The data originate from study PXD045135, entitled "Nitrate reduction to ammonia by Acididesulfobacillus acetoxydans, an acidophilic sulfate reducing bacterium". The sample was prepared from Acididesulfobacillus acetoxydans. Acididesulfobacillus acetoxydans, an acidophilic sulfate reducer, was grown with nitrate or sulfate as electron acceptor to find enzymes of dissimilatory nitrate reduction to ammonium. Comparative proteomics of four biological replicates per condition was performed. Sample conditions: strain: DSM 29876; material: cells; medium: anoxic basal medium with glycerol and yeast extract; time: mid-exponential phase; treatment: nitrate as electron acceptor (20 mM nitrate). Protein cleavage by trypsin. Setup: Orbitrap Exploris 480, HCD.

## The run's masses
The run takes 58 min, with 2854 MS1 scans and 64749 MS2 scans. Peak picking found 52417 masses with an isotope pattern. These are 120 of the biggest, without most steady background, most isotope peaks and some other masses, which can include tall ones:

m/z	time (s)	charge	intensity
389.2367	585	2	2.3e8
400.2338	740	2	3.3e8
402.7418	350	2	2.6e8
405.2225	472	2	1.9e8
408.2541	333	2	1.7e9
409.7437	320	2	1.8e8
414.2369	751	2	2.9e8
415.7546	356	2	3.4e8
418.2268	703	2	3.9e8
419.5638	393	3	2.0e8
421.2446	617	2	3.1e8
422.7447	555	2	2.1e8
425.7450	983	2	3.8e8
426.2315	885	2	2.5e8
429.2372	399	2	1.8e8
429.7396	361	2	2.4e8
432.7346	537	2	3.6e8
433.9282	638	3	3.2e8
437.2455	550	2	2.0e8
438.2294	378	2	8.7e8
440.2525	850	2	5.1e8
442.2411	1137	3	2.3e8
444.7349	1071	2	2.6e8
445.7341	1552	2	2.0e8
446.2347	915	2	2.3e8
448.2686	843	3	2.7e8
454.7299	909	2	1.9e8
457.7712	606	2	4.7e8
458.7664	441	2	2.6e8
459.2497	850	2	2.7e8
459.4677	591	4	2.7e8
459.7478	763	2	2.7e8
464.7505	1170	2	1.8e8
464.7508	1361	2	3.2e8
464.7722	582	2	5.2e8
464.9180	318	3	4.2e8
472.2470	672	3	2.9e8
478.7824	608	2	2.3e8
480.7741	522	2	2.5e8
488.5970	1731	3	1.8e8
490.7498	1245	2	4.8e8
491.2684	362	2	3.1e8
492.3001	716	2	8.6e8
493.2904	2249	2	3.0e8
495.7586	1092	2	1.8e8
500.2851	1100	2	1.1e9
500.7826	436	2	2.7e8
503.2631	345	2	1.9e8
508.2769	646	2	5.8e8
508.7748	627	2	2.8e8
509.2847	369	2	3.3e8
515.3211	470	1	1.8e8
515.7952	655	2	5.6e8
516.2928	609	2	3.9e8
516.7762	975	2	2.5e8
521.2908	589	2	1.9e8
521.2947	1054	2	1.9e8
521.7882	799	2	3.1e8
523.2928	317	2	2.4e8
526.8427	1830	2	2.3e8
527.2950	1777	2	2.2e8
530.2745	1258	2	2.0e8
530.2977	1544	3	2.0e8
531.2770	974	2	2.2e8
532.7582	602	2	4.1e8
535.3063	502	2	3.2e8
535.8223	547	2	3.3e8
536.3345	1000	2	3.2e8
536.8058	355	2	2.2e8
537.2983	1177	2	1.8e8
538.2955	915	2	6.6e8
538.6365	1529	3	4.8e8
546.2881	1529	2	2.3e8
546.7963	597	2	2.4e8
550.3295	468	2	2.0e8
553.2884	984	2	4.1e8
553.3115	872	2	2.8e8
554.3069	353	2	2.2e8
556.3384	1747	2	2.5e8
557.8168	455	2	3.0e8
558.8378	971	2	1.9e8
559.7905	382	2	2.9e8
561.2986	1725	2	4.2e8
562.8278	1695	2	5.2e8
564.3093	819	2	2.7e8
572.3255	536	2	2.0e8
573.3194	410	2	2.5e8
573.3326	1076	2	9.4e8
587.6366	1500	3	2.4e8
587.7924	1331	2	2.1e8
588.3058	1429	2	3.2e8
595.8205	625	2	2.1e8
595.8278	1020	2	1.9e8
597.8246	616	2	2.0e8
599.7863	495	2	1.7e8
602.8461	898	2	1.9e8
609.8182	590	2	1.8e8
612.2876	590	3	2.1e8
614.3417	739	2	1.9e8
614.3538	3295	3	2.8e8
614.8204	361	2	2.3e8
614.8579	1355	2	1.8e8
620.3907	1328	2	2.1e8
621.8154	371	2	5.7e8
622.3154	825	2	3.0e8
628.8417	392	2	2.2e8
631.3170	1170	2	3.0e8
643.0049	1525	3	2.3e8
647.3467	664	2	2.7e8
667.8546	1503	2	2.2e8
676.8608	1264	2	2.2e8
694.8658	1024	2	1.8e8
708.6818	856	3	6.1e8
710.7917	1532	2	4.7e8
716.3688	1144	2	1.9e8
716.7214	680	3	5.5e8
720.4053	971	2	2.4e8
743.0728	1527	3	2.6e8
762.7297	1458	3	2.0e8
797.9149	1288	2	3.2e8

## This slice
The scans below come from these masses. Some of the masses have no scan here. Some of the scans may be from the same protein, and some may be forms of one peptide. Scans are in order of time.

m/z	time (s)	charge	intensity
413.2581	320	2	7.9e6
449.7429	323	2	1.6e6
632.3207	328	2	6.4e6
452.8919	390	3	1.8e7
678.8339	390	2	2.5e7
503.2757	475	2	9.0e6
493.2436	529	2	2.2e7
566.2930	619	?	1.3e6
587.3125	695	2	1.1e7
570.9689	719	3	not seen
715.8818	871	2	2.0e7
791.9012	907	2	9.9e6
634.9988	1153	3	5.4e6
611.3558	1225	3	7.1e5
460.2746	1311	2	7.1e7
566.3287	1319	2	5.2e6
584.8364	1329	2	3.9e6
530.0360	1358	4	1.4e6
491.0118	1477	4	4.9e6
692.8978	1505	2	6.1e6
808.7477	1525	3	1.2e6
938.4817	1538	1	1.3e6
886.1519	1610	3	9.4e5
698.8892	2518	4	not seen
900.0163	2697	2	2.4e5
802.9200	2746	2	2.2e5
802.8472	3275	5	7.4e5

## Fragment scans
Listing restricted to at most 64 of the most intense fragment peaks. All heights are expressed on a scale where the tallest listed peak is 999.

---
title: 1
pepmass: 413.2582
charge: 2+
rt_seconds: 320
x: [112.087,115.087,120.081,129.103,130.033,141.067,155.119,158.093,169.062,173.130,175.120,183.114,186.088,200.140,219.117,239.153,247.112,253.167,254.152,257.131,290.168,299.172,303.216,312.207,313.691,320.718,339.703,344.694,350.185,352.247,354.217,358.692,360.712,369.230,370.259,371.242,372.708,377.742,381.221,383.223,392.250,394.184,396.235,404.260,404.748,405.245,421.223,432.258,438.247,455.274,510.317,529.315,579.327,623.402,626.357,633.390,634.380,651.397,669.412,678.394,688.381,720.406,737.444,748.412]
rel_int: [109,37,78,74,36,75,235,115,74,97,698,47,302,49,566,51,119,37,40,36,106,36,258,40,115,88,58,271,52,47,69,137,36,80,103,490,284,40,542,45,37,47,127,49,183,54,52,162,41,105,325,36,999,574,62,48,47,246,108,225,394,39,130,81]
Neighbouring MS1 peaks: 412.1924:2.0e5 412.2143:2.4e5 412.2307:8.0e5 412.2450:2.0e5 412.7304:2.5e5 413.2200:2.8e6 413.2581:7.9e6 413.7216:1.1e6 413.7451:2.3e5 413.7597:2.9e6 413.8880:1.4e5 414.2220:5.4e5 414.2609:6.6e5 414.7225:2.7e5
Matched peaks:
175.120: y1
371.242: y3
320.718: y5++
377.742: y6++
186.088: b2
299.172: b3
455.274: b4
651.397: b6
354.217: y3-NH3
510.317: y4-NH3
623.402: y5-NH3
312.207: y5-NH3++
737.444: y6-NH3
369.230: y6-NH3++
169.062: b2-NH3
438.247: b4-NH3
633.390: b6-H2O
158.093: a2
404.748: prec-NH3++
112.087: imm. R-NH3
Candidate: ANIRPVR
Probability correct: 98%
Could also be: none

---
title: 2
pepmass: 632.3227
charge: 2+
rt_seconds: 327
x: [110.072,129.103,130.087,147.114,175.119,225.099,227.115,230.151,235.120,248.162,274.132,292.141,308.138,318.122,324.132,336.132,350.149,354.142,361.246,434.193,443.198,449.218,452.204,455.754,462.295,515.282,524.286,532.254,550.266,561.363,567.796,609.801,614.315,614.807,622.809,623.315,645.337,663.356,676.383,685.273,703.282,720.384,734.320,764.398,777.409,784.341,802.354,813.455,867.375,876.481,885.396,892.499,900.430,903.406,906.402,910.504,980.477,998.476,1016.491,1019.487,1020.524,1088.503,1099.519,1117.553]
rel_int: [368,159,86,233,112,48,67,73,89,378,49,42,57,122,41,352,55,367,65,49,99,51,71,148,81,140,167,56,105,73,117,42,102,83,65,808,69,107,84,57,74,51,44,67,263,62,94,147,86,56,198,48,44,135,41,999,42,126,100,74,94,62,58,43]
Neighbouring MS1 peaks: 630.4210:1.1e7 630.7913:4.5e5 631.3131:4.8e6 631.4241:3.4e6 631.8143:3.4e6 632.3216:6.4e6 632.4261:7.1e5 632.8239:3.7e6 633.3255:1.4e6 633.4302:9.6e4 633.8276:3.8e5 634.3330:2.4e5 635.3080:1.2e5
Matched peaks:
147.114: y1
248.162: y2
361.246: y3
462.295: y4
561.363: y5
676.383: y6
813.455: y7
910.504: y8
455.754: y8++
524.286: y9++
567.796: y10++
354.142: b3
703.282: b6
802.354: b7
903.406: b8
452.204: b8++
1016.491: b9
129.103: y1-H2O
130.087: y1-NH3
230.151: y2-H2O
892.499: y8-H2O
515.282: y9-H2O++
336.132: b3-H2O
685.273: b6-H2O
784.341: b7-H2O
885.396: b8-H2O
443.198: b8-H2O++
998.476: b9-H2O
1099.519: b10-H2O
550.266: b10-H2O++
623.315: prec-H2O++
225.099: SH internal
235.120: HP internal
350.149: PHD internal
449.218: PHDV internal
110.072: imm. H
Candidate: ESHPHDVTITK
Probability correct: 99%
Could also be: none

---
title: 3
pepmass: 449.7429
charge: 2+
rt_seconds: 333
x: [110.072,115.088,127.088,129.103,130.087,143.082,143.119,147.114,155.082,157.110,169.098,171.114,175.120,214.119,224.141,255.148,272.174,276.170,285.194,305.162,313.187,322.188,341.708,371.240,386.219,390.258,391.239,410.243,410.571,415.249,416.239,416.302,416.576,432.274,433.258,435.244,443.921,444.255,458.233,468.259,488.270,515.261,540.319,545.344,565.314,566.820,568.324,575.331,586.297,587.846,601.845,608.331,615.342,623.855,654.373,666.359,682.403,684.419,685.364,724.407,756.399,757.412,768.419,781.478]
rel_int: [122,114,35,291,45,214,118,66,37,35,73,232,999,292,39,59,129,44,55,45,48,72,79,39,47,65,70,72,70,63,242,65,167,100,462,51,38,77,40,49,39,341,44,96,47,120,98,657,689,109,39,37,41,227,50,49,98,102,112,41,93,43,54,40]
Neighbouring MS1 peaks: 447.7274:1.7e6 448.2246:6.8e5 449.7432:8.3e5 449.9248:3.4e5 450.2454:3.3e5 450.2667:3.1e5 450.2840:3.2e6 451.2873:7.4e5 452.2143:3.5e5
Matched peaks:
175.120: y1
272.174: y2
458.233: y4
515.261: y5
586.297: y6
685.364: y7
756.399: y8
143.082: b2
214.119: b3
313.187: b4
157.110: y1-H2O
255.148: y2-NH3
115.088: a2
285.194: a4
Candidate: AAAVAGGEPR
Probability correct: 99%
Could also be: none
Probable second peptide in the scan: TPPRVDHEKIR (3+), giving y3 416.302, y4 545.344, b6 666.359, y5 682.403

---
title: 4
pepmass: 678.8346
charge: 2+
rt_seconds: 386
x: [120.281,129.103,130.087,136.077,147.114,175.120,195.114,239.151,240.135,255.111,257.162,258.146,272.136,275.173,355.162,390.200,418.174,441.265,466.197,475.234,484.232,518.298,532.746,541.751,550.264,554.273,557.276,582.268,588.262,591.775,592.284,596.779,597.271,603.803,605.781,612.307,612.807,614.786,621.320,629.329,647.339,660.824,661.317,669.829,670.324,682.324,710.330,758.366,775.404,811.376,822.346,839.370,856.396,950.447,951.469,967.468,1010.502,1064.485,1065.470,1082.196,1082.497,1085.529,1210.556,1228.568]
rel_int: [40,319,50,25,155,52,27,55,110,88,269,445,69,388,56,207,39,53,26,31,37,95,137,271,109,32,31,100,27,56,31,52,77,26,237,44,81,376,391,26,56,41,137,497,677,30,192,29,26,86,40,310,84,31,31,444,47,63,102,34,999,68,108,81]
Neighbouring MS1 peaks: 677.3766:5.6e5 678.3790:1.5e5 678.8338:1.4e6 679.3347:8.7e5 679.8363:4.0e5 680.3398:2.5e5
Matched peaks:
147.114: y1
275.173: y2
390.200: y3
518.298: y4
647.339: y5
775.404: y6
1085.529: y8
621.320: y9++
272.136: b2
582.268: b4
710.330: b5
839.370: b6
967.468: b7
484.232: b7++
1082.497: b8
541.751: b8++
1210.556: b9
605.781: b9++
129.103: y1-H2O
130.087: y1-NH3
257.162: y2-H2O
258.146: y2-NH3
629.329: y5-H2O
758.366: y6-NH3
612.807: y9-NH3++
255.111: b2-NH3
418.174: b3-NH3
822.346: b6-NH3
950.447: b7-NH3
475.234: b7-H2O++
1064.485: b8-H2O
1065.470: b8-NH3
532.746: b8-H2O++
596.779: b9-H2O++
597.271: b9-NH3++
554.273: a4
811.376: a6
669.829: prec-H2O++
670.324: prec-NH3++
136.077: imm. Y
Candidate: DRYFQEKDQK
Probability correct: 99%
Could also be: none

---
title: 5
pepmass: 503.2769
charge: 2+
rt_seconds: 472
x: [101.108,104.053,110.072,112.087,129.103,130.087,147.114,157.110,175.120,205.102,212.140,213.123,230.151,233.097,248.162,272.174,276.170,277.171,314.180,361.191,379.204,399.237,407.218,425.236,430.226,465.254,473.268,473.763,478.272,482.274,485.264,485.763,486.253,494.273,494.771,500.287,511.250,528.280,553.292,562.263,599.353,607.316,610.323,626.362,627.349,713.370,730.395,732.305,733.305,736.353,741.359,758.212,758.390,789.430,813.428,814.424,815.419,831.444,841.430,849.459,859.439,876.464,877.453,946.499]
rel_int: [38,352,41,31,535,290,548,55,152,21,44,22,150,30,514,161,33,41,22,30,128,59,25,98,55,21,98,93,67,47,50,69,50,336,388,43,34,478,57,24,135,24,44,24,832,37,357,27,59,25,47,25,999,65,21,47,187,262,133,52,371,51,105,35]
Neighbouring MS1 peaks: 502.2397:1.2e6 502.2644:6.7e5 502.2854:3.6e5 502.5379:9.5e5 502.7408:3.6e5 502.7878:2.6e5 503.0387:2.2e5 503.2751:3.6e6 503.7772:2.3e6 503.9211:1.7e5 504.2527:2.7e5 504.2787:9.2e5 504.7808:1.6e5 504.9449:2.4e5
Matched peaks:
147.114: y1
248.162: y2
379.204: y3
478.272: y4
607.316: y5
736.353: y6
399.237: b3
528.280: b4
627.349: b5
314.180: b5++
758.390: b6
859.439: b7
430.226: b7++
129.103: y1-H2O
130.087: y1-NH3
230.151: y2-H2O
361.191: y3-H2O
511.250: b4-NH3
610.323: b5-NH3
741.359: b6-NH3
841.430: b7-H2O
500.287: a4
599.353: a5
730.395: a6
831.444: a7
494.273: prec-H2O++
205.102: MT-CO internal
233.097: MT internal
101.108: imm. K
104.053: imm. M
112.087: imm. R-NH3
494.771: prec-H2O++ M+1
Candidate: RIEEVMTK
Probability correct: 99%
Could also be: none

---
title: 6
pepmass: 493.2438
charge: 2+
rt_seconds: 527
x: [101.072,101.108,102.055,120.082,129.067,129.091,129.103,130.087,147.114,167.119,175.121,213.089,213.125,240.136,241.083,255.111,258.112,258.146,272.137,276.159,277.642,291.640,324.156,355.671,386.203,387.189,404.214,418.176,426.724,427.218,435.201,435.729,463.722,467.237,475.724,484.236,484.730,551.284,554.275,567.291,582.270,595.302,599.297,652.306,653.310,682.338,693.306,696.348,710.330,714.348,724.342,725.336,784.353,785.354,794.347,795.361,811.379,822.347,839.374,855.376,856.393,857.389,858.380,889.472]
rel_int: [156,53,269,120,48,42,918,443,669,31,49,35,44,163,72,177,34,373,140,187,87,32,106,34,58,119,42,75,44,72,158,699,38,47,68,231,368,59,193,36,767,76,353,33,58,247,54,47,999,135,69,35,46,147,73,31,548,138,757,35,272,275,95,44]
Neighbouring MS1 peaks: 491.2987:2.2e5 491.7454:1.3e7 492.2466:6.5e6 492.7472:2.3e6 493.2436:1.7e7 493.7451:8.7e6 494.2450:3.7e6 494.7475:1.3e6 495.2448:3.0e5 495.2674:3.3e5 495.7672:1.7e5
Against scan 4, this peptide measures about 371.18 Da lighter. The peaks in common include scan 4's b2, b4, b5, b6 and y1. Moved by the same mass, divided by the ion's charge: that scan's y5 to 276.159 (y2 here), y6 to 404.214 (y3 here), y8 to 714.348 (y5 here), y9++ to 435.729 (y6++ here).
Matched peaks:
147.114: y1
276.159: y2
404.214: y3
551.284: y4
714.348: y5
435.729: y6++
272.137: b2
435.201: b3
582.270: b4
291.640: b4++
710.330: b5
355.671: b5++
839.374: b6
129.103: y1-H2O
130.087: y1-NH3
258.146: y2-H2O
386.203: y3-H2O
387.189: y3-NH3
426.724: y6-H2O++
427.218: y6-NH3++
255.111: b2-NH3
418.176: b3-NH3
693.306: b5-NH3
822.347: b6-NH3
554.275: a4
682.338: a5
811.379: a6
484.236: prec-H2O++
484.730: prec-NH3++
258.112: QE internal
595.302: RYFQ internal
101.072: imm. Q
101.108: imm. K
102.055: imm. E
120.082: imm. F
Candidate: DRYFQEK
Probability correct: 99%
Could also be: none

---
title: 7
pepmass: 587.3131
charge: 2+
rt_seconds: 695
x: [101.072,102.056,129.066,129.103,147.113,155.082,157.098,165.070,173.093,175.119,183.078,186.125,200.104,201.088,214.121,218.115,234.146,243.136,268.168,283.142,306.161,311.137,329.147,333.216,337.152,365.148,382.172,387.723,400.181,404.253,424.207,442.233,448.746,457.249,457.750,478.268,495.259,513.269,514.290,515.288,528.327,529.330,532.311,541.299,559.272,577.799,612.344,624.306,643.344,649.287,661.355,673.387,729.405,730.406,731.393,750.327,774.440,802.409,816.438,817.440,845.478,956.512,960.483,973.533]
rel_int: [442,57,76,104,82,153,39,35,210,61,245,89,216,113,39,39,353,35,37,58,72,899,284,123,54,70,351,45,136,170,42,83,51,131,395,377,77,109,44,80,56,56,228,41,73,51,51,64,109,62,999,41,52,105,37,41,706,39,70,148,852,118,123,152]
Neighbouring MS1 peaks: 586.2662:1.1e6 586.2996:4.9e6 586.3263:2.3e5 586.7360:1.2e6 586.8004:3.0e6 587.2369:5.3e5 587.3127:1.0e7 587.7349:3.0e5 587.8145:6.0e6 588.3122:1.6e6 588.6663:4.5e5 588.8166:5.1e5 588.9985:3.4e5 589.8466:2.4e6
Matched peaks:
147.113: y1
234.146: y2
333.216: y3
404.253: y4
532.311: y5
661.355: y6
774.440: y7
387.723: y7++
845.478: y8
973.533: y9
201.088: b2
329.147: b3
400.181: b4
513.269: b5
129.103: y1-H2O
515.288: y5-NH3
643.344: y6-H2O
956.512: y9-NH3
478.268: y9-H2O++
183.078: b2-H2O
311.137: b3-H2O
382.172: b4-H2O
495.259: b5-H2O
624.306: b6-H2O
102.056: a1
173.093: a2
200.104: AQ internal
243.136: IE internal
442.233: QAIE internal
101.072: imm. Q
Candidate: EAQAIEQAVSK
Probability correct: 99%
Could also be: none

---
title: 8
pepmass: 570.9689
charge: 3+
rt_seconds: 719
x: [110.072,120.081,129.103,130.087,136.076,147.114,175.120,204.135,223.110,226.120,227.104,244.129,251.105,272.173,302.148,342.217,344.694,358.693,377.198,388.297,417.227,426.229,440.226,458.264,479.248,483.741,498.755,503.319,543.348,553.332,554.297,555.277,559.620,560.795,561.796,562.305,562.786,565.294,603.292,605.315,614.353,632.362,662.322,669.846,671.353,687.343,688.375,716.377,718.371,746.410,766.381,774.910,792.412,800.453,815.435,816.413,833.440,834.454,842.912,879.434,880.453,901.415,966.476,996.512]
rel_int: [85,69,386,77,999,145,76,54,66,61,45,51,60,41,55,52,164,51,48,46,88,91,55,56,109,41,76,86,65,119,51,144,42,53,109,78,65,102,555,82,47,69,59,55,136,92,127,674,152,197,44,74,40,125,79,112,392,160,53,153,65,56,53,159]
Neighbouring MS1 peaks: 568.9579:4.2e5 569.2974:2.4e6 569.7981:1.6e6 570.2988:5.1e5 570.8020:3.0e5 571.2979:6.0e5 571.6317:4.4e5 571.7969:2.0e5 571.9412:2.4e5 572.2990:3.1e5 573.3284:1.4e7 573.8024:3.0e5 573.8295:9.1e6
Matched peaks:
147.114: y1
204.135: y2
815.435: y9
560.795: y12++
688.375: b6
344.694: b6++
662.322: b13++
129.103: y1-H2O
130.087: y1-NH3
671.353: b6-NH3
879.434: b8-NH3
440.226: b8-NH3++
565.294: prec-NH3+++
110.072: imm. H
136.076: imm. Y
Candidate: KGLYEPAHGSAPDIAGK
Probability correct: 90%
Could also be: none
Probable second peptide in the scan: YGRPEIYSNEDKIK (3+), giving b3 377.198, y3 388.297, y4 503.319, b5 603.292, y5 632.362, b6 716.377, y6 746.410, y7 833.440, b8 966.476, y8 996.512

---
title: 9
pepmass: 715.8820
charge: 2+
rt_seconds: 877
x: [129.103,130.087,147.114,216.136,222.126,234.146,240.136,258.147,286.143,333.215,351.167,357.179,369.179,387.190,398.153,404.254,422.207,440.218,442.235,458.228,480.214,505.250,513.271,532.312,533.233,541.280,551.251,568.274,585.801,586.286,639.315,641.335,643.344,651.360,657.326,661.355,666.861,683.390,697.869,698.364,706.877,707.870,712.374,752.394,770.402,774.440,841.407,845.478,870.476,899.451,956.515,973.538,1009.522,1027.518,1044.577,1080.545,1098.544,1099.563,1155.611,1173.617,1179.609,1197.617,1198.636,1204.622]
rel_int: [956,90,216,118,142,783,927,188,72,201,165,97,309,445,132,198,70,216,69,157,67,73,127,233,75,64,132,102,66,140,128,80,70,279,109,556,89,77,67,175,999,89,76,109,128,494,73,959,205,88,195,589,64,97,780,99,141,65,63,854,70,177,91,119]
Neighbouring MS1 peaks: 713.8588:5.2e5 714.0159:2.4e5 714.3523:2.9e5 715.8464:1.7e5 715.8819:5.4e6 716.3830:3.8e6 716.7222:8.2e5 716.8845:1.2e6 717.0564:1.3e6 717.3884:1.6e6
Relative to scan 7, the neutral mass is about 257.14 Da heavier. Shared peaks include scan 7's y2, y3, y4, y5, y6, y7, y8 and y9. Shifted by that mass: that scan's b2 to 458.228 (b4 here), b3 to 586.286 (b5 here), b4 to 657.326 (b6 here), b5 to 770.402 (b7 here).
Matched peaks:
147.114: y1
234.146: y2
333.215: y3
404.254: y4
532.312: y5
661.355: y6
774.440: y7
845.478: y8
973.538: y9
1044.577: y10
1173.617: y11
651.360: y12++
258.147: b2
387.190: b3
458.228: b4
586.286: b5
657.326: b6
770.402: b7
899.451: b8
1027.518: b9
1098.544: b10
1197.617: b11
129.103: y1-H2O
130.087: y1-NH3
216.136: y2-H2O
643.344: y6-H2O
956.515: y9-NH3
1155.611: y11-H2O
240.136: b2-H2O
369.179: b3-H2O
440.218: b4-H2O
568.274: b5-H2O
639.315: b6-H2O
752.394: b7-H2O
505.250: b9-H2O++
1080.545: b10-H2O
1179.609: b11-H2O
706.877: prec-H2O++
442.235: QAIE internal
Candidate: EKEAQAIEQAVSK
Probability correct: 99%
Could also be: none

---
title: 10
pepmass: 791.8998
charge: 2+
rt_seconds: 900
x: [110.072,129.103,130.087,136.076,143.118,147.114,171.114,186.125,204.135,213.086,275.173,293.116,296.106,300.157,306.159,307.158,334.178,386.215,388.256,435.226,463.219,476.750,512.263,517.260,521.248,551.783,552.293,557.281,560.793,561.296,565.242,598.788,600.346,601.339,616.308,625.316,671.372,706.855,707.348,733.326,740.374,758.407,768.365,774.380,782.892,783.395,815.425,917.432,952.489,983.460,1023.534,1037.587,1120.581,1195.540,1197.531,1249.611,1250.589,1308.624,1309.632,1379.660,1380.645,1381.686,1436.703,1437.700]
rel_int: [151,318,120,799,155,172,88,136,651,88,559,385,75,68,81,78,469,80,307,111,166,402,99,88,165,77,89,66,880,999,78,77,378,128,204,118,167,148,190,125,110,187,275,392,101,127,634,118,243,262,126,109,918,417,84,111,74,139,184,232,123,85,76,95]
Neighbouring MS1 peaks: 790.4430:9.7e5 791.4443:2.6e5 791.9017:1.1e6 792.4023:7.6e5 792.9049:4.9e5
Relative to scan 8, this peptide measures about 128.10 Da lighter. The peaks in common include that scan's y1, y2, y9 and y12++.
Matched peaks:
147.114: y1
204.135: y2
275.173: y3
388.256: y4
600.346: y6
671.372: y7
758.407: y8
815.425: y9
952.489: y10
476.750: y10++
1023.534: y11
512.263: y11++
1120.581: y12
560.793: y12++
1249.611: y13
625.316: y13++
706.855: y14++
171.114: b2
334.178: b3
463.219: b4
768.365: b7
983.460: b10
1195.540: b12
1308.624: b13
1379.660: b14
1436.703: b15
129.103: y1-H2O
130.087: y1-NH3
186.125: y2-H2O
551.783: y12-H2O++
616.308: y13-H2O++
143.118: a2
435.226: a4
740.374: a7
782.892: prec-H2O++
783.395: prec-NH3++
213.086: PD internal
293.116: YE internal
300.157: DIA internal
306.159: PAH internal
521.248: PAHGSA internal
110.072: imm. H
136.076: imm. Y
561.296: y12++ M+1
1309.632: b13 M+1
1437.700: b15 M+1
Candidate: GLYEPAHGSAPDIAGK
Probability correct: 99%
Could also be: none

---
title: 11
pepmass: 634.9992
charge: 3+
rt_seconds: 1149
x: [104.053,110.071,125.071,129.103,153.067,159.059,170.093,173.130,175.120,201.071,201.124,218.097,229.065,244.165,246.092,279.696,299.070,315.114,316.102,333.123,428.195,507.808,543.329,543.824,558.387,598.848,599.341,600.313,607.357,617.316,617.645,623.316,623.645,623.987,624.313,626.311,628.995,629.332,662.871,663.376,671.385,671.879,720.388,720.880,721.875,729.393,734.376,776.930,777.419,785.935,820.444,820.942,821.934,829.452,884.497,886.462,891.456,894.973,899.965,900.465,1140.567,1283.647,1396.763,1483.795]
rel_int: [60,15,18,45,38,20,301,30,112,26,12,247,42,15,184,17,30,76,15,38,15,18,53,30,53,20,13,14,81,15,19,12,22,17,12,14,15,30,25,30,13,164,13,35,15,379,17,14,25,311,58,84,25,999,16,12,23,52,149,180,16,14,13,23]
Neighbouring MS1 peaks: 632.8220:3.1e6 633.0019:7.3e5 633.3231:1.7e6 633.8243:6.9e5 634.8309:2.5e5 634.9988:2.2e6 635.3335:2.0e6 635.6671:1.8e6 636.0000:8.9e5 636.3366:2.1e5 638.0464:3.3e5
Matched peaks:
175.120: y1
558.387: y4
279.696: y4++
507.808: y8++
543.329: y9++
607.357: y10++
671.879: y11++
729.393: y12++
785.935: y13++
829.452: y14++
894.973: y15++
246.092: b2
333.123: b3
884.497: y7-NH3
598.848: y10-NH3++
662.871: y11-H2O++
720.388: y12-H2O++
720.880: y12-NH3++
776.930: y13-H2O++
777.419: y13-NH3++
820.444: y14-H2O++
820.942: y14-NH3++
886.462: y15-NH3++
229.065: b2-NH3
315.114: b3-H2O
428.195: b4-H2O
218.097: a2
628.995: prec-H2O+++
173.130: SI-CO internal
201.124: SI internal
104.053: imm. M
629.332: prec-H2O+++ M+1
663.376: y11-H2O++ M+1
Candidate: NMSIDEQALEVDRVKR
Probability correct: 99%
Could also be: none

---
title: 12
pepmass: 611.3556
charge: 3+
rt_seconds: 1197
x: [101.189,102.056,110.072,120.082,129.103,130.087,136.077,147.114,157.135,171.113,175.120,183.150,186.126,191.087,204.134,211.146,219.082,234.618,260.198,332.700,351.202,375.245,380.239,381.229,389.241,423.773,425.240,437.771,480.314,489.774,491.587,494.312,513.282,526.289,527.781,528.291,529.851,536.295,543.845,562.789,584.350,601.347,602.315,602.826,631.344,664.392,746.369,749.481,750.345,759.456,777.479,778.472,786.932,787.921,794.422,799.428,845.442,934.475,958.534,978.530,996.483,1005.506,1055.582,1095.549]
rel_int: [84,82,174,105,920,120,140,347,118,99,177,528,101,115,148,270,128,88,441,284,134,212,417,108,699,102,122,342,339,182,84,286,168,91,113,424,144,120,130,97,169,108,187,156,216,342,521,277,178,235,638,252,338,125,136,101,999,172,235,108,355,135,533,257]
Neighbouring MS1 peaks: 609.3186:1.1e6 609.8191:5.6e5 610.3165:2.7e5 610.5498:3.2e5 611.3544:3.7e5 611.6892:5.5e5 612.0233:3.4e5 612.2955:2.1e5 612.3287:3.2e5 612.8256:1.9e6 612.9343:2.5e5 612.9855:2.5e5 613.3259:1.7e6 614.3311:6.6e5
Matched peaks:
147.114: y1
260.198: y2
631.344: y6
746.369: y7
845.442: y8
958.534: y9
1055.582: y10
528.291: y10++
536.295: b4
664.392: b5
332.700: b5++
777.479: b6
389.241: b6++
437.771: b7++
494.312: b8++
543.845: b9++
786.932: b14++
129.103: y1-H2O
130.087: y1-NH3
759.456: b6-H2O
380.239: b6-H2O++
749.481: a6
183.150: LP-CO internal
211.146: LP internal
425.240: PIVD internal
102.056: imm. E
110.072: imm. H
Candidate: HRIEKLPIVDAQGDLK
Probability correct: 99%
Could also be: none

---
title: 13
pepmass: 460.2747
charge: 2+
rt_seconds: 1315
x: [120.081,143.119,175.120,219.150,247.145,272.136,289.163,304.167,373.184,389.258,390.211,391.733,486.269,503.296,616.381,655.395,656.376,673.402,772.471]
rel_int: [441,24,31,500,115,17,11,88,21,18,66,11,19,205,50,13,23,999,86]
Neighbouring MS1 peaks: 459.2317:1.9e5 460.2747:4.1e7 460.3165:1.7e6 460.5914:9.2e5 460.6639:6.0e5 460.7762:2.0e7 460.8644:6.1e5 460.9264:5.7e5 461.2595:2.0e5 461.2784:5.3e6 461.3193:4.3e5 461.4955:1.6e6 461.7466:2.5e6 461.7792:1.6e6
Matched peaks:
175.120: y1
289.163: y2
390.211: y3
503.296: y4
616.381: y5
673.402: y6
772.471: y7
247.145: b2
304.167: b3
272.136: y2-NH3
373.184: y3-NH3
486.269: y4-NH3
655.395: y6-H2O
656.376: y6-NH3
219.150: a2
120.081: imm. F
Candidate: FVGILTNR
Probability correct: 99%
Could also be: none

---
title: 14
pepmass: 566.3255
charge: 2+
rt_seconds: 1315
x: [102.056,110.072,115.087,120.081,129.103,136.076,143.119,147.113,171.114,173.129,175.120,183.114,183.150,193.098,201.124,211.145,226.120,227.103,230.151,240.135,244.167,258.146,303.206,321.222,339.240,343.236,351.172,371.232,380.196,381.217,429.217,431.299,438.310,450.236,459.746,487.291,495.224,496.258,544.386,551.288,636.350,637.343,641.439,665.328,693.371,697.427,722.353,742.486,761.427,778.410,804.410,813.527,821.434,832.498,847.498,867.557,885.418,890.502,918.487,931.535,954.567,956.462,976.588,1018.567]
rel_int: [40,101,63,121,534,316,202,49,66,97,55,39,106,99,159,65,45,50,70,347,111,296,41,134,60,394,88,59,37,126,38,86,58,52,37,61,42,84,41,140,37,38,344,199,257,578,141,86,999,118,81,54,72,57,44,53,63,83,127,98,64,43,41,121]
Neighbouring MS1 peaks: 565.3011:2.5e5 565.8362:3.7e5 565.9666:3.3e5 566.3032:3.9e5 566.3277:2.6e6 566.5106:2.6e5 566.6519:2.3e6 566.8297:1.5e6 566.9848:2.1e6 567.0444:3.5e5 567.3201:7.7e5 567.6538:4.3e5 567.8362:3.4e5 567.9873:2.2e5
Matched peaks:
147.113: y1
351.172: y3
450.236: y4
551.288: y5
761.427: y7
381.217: y7++
931.535: y9
1018.567: y10
201.124: b2
258.146: b3
371.232: b4
129.103: y1-H2O
487.291: y5-CH4SO
697.427: y7-CH4SO
954.567: y10-CH4SO
183.114: b2-H2O
240.135: b3-H2O
173.129: a2
230.151: a3
343.236: a4
Candidate: ISGIPITVGM[Oxidation]K
Probability correct: 90%
Could also be: none
Probable second peptide in the scan: GYKFPEYATPIKVGK (3+), giving y3 303.206, y4 431.299, b4 496.258, y5 544.386, y6 641.439, b6 722.353, y7 742.486, y8 813.527, b7 885.418, b8 956.462, y9 976.588

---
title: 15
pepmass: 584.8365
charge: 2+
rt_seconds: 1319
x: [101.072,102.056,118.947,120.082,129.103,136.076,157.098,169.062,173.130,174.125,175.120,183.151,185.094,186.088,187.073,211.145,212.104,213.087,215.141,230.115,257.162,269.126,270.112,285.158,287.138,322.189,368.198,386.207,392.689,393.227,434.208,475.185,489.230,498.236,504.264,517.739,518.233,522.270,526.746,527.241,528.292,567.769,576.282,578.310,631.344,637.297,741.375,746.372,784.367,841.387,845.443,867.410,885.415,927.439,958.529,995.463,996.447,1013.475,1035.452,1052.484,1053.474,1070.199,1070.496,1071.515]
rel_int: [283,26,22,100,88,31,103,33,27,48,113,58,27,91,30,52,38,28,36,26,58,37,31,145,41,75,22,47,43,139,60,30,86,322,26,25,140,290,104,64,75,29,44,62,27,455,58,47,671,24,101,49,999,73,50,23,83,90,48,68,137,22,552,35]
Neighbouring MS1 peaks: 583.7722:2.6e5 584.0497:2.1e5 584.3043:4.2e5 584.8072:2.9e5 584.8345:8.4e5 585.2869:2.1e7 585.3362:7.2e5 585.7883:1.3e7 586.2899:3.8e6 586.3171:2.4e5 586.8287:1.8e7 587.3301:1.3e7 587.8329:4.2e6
Compared with scan 12, the neutral mass is about 663.39 Da lighter. The peaks in common include scan 12's y6, y7, y8, y9 and y10++.
Matched peaks:
631.344: y6
746.372: y7
845.443: y8
958.529: y9
528.292: y10++
211.145: b2
129.103: y1-H2O
183.151: a2
101.072: imm. Q
Candidate: LPIVDAQGDLK
Probability correct: 90%
Could also be: none
Probable second peptide in the scan: VGQTFDEAFR (2+), giving b2 157.098, y1 175.120, b3 285.158, y2 322.189, b4 386.207, y3 393.227, y4 522.270, y5 637.297, y6 784.367, y7 885.415, y8 1013.475, y9 1070.496

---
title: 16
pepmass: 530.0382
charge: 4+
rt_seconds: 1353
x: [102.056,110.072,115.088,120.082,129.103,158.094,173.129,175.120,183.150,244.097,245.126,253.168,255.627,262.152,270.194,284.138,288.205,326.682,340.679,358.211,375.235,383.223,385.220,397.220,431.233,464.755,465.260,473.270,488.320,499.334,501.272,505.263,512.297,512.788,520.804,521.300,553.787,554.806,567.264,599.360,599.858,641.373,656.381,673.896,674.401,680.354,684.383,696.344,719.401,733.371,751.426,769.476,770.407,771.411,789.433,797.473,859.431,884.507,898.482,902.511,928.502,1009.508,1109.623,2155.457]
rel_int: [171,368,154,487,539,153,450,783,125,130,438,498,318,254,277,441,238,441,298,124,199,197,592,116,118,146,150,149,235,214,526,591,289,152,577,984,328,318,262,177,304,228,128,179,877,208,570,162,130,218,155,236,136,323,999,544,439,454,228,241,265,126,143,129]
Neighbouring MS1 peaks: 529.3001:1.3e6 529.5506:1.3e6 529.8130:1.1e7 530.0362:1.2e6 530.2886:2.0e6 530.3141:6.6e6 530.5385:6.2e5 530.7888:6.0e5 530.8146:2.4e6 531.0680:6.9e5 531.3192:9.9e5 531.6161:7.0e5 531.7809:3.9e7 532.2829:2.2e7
Matched peaks:
501.272: y4
751.426: y6
898.482: y7
554.806: y9++
719.401: y12++
255.627: b4++
567.264: b5
284.138: b5++
680.354: b6
340.679: b6++
397.220: b7++
1009.508: b9
505.263: b9++
553.787: b10++
129.103: y1-H2O
928.502: y16-H2O++
102.056: imm. E
110.072: imm. H
120.082: imm. F
Candidate: RSEHGIITDPIFLHPEQK
Probability correct: 90%
Could also be: none
Probable second peptide in the scan: LRDWLISR (2+), giving y1 175.120, y2 262.152, b2 270.194, y3 375.235, b3 385.220, y4 488.320, y5 674.401, y6 789.433, b6 797.473, b7 884.507

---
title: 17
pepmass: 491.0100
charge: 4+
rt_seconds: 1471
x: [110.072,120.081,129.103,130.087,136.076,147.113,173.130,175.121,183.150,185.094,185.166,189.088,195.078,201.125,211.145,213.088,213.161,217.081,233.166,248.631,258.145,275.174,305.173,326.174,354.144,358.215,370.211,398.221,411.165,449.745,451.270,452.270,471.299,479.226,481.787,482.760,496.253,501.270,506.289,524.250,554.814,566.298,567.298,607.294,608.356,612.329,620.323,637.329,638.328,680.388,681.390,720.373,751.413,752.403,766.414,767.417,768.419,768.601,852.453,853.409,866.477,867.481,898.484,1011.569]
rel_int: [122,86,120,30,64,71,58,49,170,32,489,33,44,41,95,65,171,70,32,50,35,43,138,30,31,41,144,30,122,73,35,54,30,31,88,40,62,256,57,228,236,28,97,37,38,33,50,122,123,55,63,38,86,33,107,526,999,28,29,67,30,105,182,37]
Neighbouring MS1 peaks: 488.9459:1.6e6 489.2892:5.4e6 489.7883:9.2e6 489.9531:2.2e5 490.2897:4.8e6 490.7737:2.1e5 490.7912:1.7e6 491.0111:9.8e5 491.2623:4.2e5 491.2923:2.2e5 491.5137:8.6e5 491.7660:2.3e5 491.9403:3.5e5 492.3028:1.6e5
Relative to scan 16, the neutral mass is about 156.11 Da lighter. Recurring here: scan 16's y4, y6, y7 and y9++. Moved by the same mass: that scan's b6 to 524.250 (b5 here), b9 to 853.409 (b8 here).
Matched peaks:
147.113: y1
275.174: y2
501.270: y4
638.328: y5
751.413: y6
898.484: y7
449.745: y7++
1011.569: y8
506.289: y8++
554.814: y9++
370.211: y9+++
612.329: y10++
217.081: b2
354.144: b3
411.165: b4
524.250: b5
637.329: b6
853.409: b8
129.103: y1-H2O
130.087: y1-NH3
258.145: y2-NH3
620.323: y5-H2O
767.417: y13-NH3++
720.373: b7-H2O
189.088: a2
496.253: a5
183.150: PI-CO internal
185.094: DP-CO internal
211.145: PI internal
213.088: DP internal
326.174: DPI internal
358.215: PIF internal
398.221: FLH internal
471.299: PIFL internal
608.356: PIFLH internal
110.072: imm. H
120.081: imm. F
Candidate: SEHGIITDPIFLHPEQK
Probability correct: 99%
Could also be: none

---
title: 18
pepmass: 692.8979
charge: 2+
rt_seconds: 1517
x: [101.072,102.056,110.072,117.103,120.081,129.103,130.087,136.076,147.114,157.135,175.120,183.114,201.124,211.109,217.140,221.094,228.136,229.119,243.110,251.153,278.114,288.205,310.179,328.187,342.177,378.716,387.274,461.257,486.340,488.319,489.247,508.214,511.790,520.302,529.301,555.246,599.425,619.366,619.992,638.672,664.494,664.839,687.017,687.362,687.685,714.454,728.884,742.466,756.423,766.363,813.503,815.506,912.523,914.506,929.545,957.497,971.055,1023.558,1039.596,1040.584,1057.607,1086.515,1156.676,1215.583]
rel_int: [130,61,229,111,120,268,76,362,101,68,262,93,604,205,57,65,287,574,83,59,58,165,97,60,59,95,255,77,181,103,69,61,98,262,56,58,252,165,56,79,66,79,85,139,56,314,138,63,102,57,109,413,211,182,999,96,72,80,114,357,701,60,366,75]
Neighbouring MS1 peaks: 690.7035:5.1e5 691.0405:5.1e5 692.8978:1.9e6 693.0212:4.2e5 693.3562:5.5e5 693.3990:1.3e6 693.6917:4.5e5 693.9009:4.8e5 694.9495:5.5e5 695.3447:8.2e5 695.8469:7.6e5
Matched peaks:
175.120: y1
288.205: y2
387.274: y3
486.340: y4
599.425: y5
714.454: y6
815.506: y7
929.545: y8
1057.607: y9
529.301: y9++
1156.676: y10
229.119: b2
328.187: b3
912.523: y8-NH3
1039.596: y9-H2O
1040.584: y9-NH3
520.302: y9-H2O++
619.366: y11-H2O++
211.109: b2-H2O
310.179: b3-H2O
102.056: a1
201.124: a2
228.136: VQ internal
243.110: QN internal
342.177: VQN internal
101.072: imm. Q
Candidate: EVVQNTDLVVLR
Probability correct: 99%
Could also be: none
Probable second peptide in the scan: YGGTEIKIENTDHMILSR (3+), giving b2 221.094, b3 278.114, y4 488.319, y6 756.423, y10 1215.583

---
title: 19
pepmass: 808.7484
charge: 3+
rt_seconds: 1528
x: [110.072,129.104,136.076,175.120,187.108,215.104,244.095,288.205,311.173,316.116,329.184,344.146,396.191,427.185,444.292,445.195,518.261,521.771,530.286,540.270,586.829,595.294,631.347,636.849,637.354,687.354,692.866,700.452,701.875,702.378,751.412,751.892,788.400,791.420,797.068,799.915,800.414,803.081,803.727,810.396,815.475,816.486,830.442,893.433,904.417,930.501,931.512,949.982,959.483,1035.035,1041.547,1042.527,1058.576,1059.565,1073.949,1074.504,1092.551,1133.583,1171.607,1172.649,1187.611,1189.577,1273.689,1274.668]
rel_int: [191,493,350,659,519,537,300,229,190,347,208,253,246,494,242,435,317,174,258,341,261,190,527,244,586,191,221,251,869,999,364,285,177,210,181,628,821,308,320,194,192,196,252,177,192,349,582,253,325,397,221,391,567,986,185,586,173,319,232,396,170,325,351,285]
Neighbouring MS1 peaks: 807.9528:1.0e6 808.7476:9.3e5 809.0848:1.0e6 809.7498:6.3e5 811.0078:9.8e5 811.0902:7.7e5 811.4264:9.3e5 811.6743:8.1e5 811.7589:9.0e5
Matched peaks:
175.120: y1
518.261: y4
631.347: y5
702.378: y6
830.442: y7
959.483: y8
1074.504: y9
1187.611: y10
244.095: b3
396.191: b5-H2O
1133.583: b11-NH3
803.081: prec-NH3+++
344.146: EVD internal
445.195: SIDE internal
110.072: imm. H
Candidate: EGGIGIIHKNMSIDEQALEVDR
Probability correct: 90%
Could also be: none

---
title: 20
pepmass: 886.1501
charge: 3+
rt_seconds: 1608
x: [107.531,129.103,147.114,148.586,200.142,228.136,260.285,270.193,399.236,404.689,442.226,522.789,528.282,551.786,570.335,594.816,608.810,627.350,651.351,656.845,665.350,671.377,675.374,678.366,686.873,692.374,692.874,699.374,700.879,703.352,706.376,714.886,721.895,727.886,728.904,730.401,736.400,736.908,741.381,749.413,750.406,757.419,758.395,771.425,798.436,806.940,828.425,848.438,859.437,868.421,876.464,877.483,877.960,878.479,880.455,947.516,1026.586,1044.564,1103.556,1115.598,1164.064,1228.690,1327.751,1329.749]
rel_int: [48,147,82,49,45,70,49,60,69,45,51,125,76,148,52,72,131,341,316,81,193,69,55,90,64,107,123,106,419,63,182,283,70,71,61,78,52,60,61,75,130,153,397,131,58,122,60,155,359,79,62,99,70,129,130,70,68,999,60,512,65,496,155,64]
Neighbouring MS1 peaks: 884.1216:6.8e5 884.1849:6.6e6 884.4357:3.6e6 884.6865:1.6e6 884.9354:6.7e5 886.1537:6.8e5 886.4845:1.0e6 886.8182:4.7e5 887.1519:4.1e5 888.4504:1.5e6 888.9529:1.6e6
Against scan 5, the neutral mass is about 1650.89 Da heavier. The peaks in common include scan 5's b3, b4, b5, b6, b7 and y1.
Matched peaks:
147.114: y1
848.438: y8
947.516: y9
1044.564: y10
522.789: y10++
1115.598: y11
1228.690: y12
1327.751: y13
270.193: b2
399.236: b3
528.282: b4
627.350: b5
758.395: b6
859.437: b7
551.786: b9++
608.810: b10++
665.350: b11++
714.886: b12++
771.425: b13++
806.940: b14++
129.103: y1-H2O
200.142: y2-H2O
656.845: b11-NH3++
706.376: b12-NH3++
798.436: b14-NH3++
730.401: a6
228.136: NL internal
Candidate: RIEEVMTKDNLVIAPVGTTLEEAK
Probability correct: 99%
Could also be: none

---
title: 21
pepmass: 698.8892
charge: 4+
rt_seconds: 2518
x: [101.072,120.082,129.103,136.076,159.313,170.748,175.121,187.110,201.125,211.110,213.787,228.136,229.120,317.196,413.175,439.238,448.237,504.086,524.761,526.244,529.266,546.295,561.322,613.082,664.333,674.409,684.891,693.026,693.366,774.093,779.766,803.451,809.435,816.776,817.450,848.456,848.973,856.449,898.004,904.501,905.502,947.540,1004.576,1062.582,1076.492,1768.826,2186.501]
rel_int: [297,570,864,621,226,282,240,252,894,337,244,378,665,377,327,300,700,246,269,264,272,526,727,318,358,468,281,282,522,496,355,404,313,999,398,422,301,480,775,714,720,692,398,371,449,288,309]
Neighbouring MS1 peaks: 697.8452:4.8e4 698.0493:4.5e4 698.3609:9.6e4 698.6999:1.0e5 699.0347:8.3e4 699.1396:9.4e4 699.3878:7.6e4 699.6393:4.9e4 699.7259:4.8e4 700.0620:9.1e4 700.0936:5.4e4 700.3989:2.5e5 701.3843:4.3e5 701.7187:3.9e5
Matched peaks:
175.121: y1
546.295: y5
693.366: y6
856.449: y7
848.456: y15++
898.004: y16++
947.540: y17++
779.766: y21+++
229.120: b2
529.266: y5-NH3
211.110: b2-H2O
201.125: a2
228.136: GGL internal
101.072: imm. Q
120.082: imm. F
136.076: imm. Y
Candidate: EVVQNTDLVVLRELTGGLYFGEKGR
Probability correct: 90%
Could also be: none

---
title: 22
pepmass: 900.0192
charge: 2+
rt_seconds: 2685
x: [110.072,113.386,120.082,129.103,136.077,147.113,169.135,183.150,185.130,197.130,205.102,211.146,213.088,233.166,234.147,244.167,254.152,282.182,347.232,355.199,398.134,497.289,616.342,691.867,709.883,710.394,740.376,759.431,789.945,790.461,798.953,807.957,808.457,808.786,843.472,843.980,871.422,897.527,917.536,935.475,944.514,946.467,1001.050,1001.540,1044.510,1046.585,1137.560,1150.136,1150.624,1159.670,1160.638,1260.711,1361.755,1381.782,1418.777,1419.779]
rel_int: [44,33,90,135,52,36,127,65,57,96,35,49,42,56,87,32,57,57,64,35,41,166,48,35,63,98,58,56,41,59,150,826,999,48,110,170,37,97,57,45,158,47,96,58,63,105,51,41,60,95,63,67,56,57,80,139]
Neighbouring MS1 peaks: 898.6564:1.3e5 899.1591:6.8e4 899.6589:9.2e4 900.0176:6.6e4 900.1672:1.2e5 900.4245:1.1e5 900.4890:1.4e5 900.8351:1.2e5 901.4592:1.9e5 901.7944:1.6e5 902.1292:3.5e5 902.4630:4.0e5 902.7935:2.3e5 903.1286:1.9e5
Matched peaks:
147.113: y1
234.147: y2
347.232: y3
917.536: y8
1046.585: y9
1159.670: y10
1260.711: y11
1361.755: y12
1418.777: y13
709.883: y13++
759.431: y14++
807.957: y15++
843.472: y16++
185.130: b2
282.182: b3
129.103: y1-H2O
798.953: y15-H2O++
254.152: PVG internal
355.199: PVGT internal
808.457: y15++ M+1
843.980: y16++ M+1
Candidate: IAPVGTTLEEAKELLSK
Probability correct: 99%
Could also be: none

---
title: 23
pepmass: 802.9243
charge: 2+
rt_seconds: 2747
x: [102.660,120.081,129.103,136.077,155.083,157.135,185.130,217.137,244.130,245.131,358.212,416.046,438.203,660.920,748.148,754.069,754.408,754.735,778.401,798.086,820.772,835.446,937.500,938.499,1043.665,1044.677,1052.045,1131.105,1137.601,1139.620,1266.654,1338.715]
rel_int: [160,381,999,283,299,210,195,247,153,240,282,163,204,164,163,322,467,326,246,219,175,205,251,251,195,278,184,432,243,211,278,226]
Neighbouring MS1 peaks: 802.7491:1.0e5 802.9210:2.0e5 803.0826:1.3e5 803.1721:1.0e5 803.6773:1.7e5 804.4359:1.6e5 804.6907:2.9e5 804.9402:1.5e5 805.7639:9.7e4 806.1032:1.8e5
Matched peaks:
937.500: y8
1137.601: y10
1266.654: y11
155.083: b2
136.077: imm. Y
938.499: y8 M+1
Candidate: GPLAETVYQMIGGLR
Probability correct: 90%
Could also be: none

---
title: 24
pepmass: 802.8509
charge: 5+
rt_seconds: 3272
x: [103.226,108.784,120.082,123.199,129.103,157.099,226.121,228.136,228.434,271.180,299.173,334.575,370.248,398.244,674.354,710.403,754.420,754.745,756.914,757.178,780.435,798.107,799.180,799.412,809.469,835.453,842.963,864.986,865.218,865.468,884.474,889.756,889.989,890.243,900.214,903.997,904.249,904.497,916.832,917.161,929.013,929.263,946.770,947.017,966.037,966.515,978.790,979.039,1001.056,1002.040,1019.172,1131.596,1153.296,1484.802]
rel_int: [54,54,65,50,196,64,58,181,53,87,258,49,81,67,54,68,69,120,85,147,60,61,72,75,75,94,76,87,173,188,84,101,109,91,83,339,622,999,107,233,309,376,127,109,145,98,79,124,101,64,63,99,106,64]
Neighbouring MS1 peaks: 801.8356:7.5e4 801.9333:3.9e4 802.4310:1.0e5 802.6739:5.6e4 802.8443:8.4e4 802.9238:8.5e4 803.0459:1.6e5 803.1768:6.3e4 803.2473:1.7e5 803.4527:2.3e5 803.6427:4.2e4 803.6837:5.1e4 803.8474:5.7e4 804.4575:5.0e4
Matched peaks:
674.354: y13++
780.435: y15++
1001.056: y20++
710.403: y21+++
809.469: y24+++
157.099: b2
228.136: b3
299.173: b4
398.244: b5
271.180: y2-NH3
370.248: y3-NH3
129.103: a2
Candidate: VGAAVGVTDDTIERAEALLKAGVDVLVVDTAHGHSVGVLR
Probability correct: 60%
Could also be: none

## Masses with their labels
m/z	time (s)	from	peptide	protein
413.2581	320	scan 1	ANIRPVR	leuB
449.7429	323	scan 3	AAAVAGGEPR	tilS
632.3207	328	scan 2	ESHPHDVTITK	guaB
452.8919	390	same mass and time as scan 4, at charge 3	DRYFQEKDQK	guaB
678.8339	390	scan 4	DRYFQEKDQK	guaB
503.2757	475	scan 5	RIEEVMTK	guaB
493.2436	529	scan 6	DRYFQEK	guaB
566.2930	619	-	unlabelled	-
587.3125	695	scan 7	EAQAIEQAVSK	leuB
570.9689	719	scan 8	KGLYEPAHGSAPDIAGK	leuB
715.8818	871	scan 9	EKEAQAIEQAVSK	leuB
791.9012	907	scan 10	GLYEPAHGSAPDIAGK	leuB
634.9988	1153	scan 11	NMSIDEQALEVDRVKR	guaB
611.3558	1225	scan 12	HRIEKLPIVDAQGDLK	guaB
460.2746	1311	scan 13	FVGILTNR	guaB
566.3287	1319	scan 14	ISGIPITVGM[Oxidation]K	guaB
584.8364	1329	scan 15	LPIVDAQGDLK	guaB
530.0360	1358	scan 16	RSEHGIITDPIFLHPEQK	guaB
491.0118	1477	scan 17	SEHGIITDPIFLHPEQK	guaB
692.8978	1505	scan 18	EVVQNTDLVVLR	leuB
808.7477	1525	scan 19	EGGIGIIHKNMSIDEQALEVDR	guaB
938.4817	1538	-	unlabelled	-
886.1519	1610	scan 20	RIEEVMTKDNLVIAPVGTTLEEAK	guaB
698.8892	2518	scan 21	EVVQNTDLVVLRELTGGLYFGEKGR	leuB
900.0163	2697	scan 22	IAPVGTTLEEAKELLSK	guaB
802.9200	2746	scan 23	GPLAETVYQMIGGLR	guaB
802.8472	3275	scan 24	VGAAVGVTDDTIERAEALLKAGVDVLVVDTAHGHSVGVLR (uncertain)	guaB, if the peptide is right

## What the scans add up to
- Scans 1, 7, 8, 9, 10, 18 and 21: 7 peptides of 3-isopropylmalate dehydrogenase (leuB, A0A8S0W8A3). These scans cover residues 103-109, 123-147, 269-285 and 308-320 of its 354 residues.
- Scans 2, 4, 5, 6, 11, 12, 13, 14, 15, 16, 17, 19, 20, 22 and 23: 15 peptides of Inosine-5'-monophosphate dehydrogenase (guaB, A0A8S0VY11). These scans cover residues 65-106, 119-137, 148-192, 399-408, 422-436 and 466-476 of its 483 residues. Scan 24 may belong here too.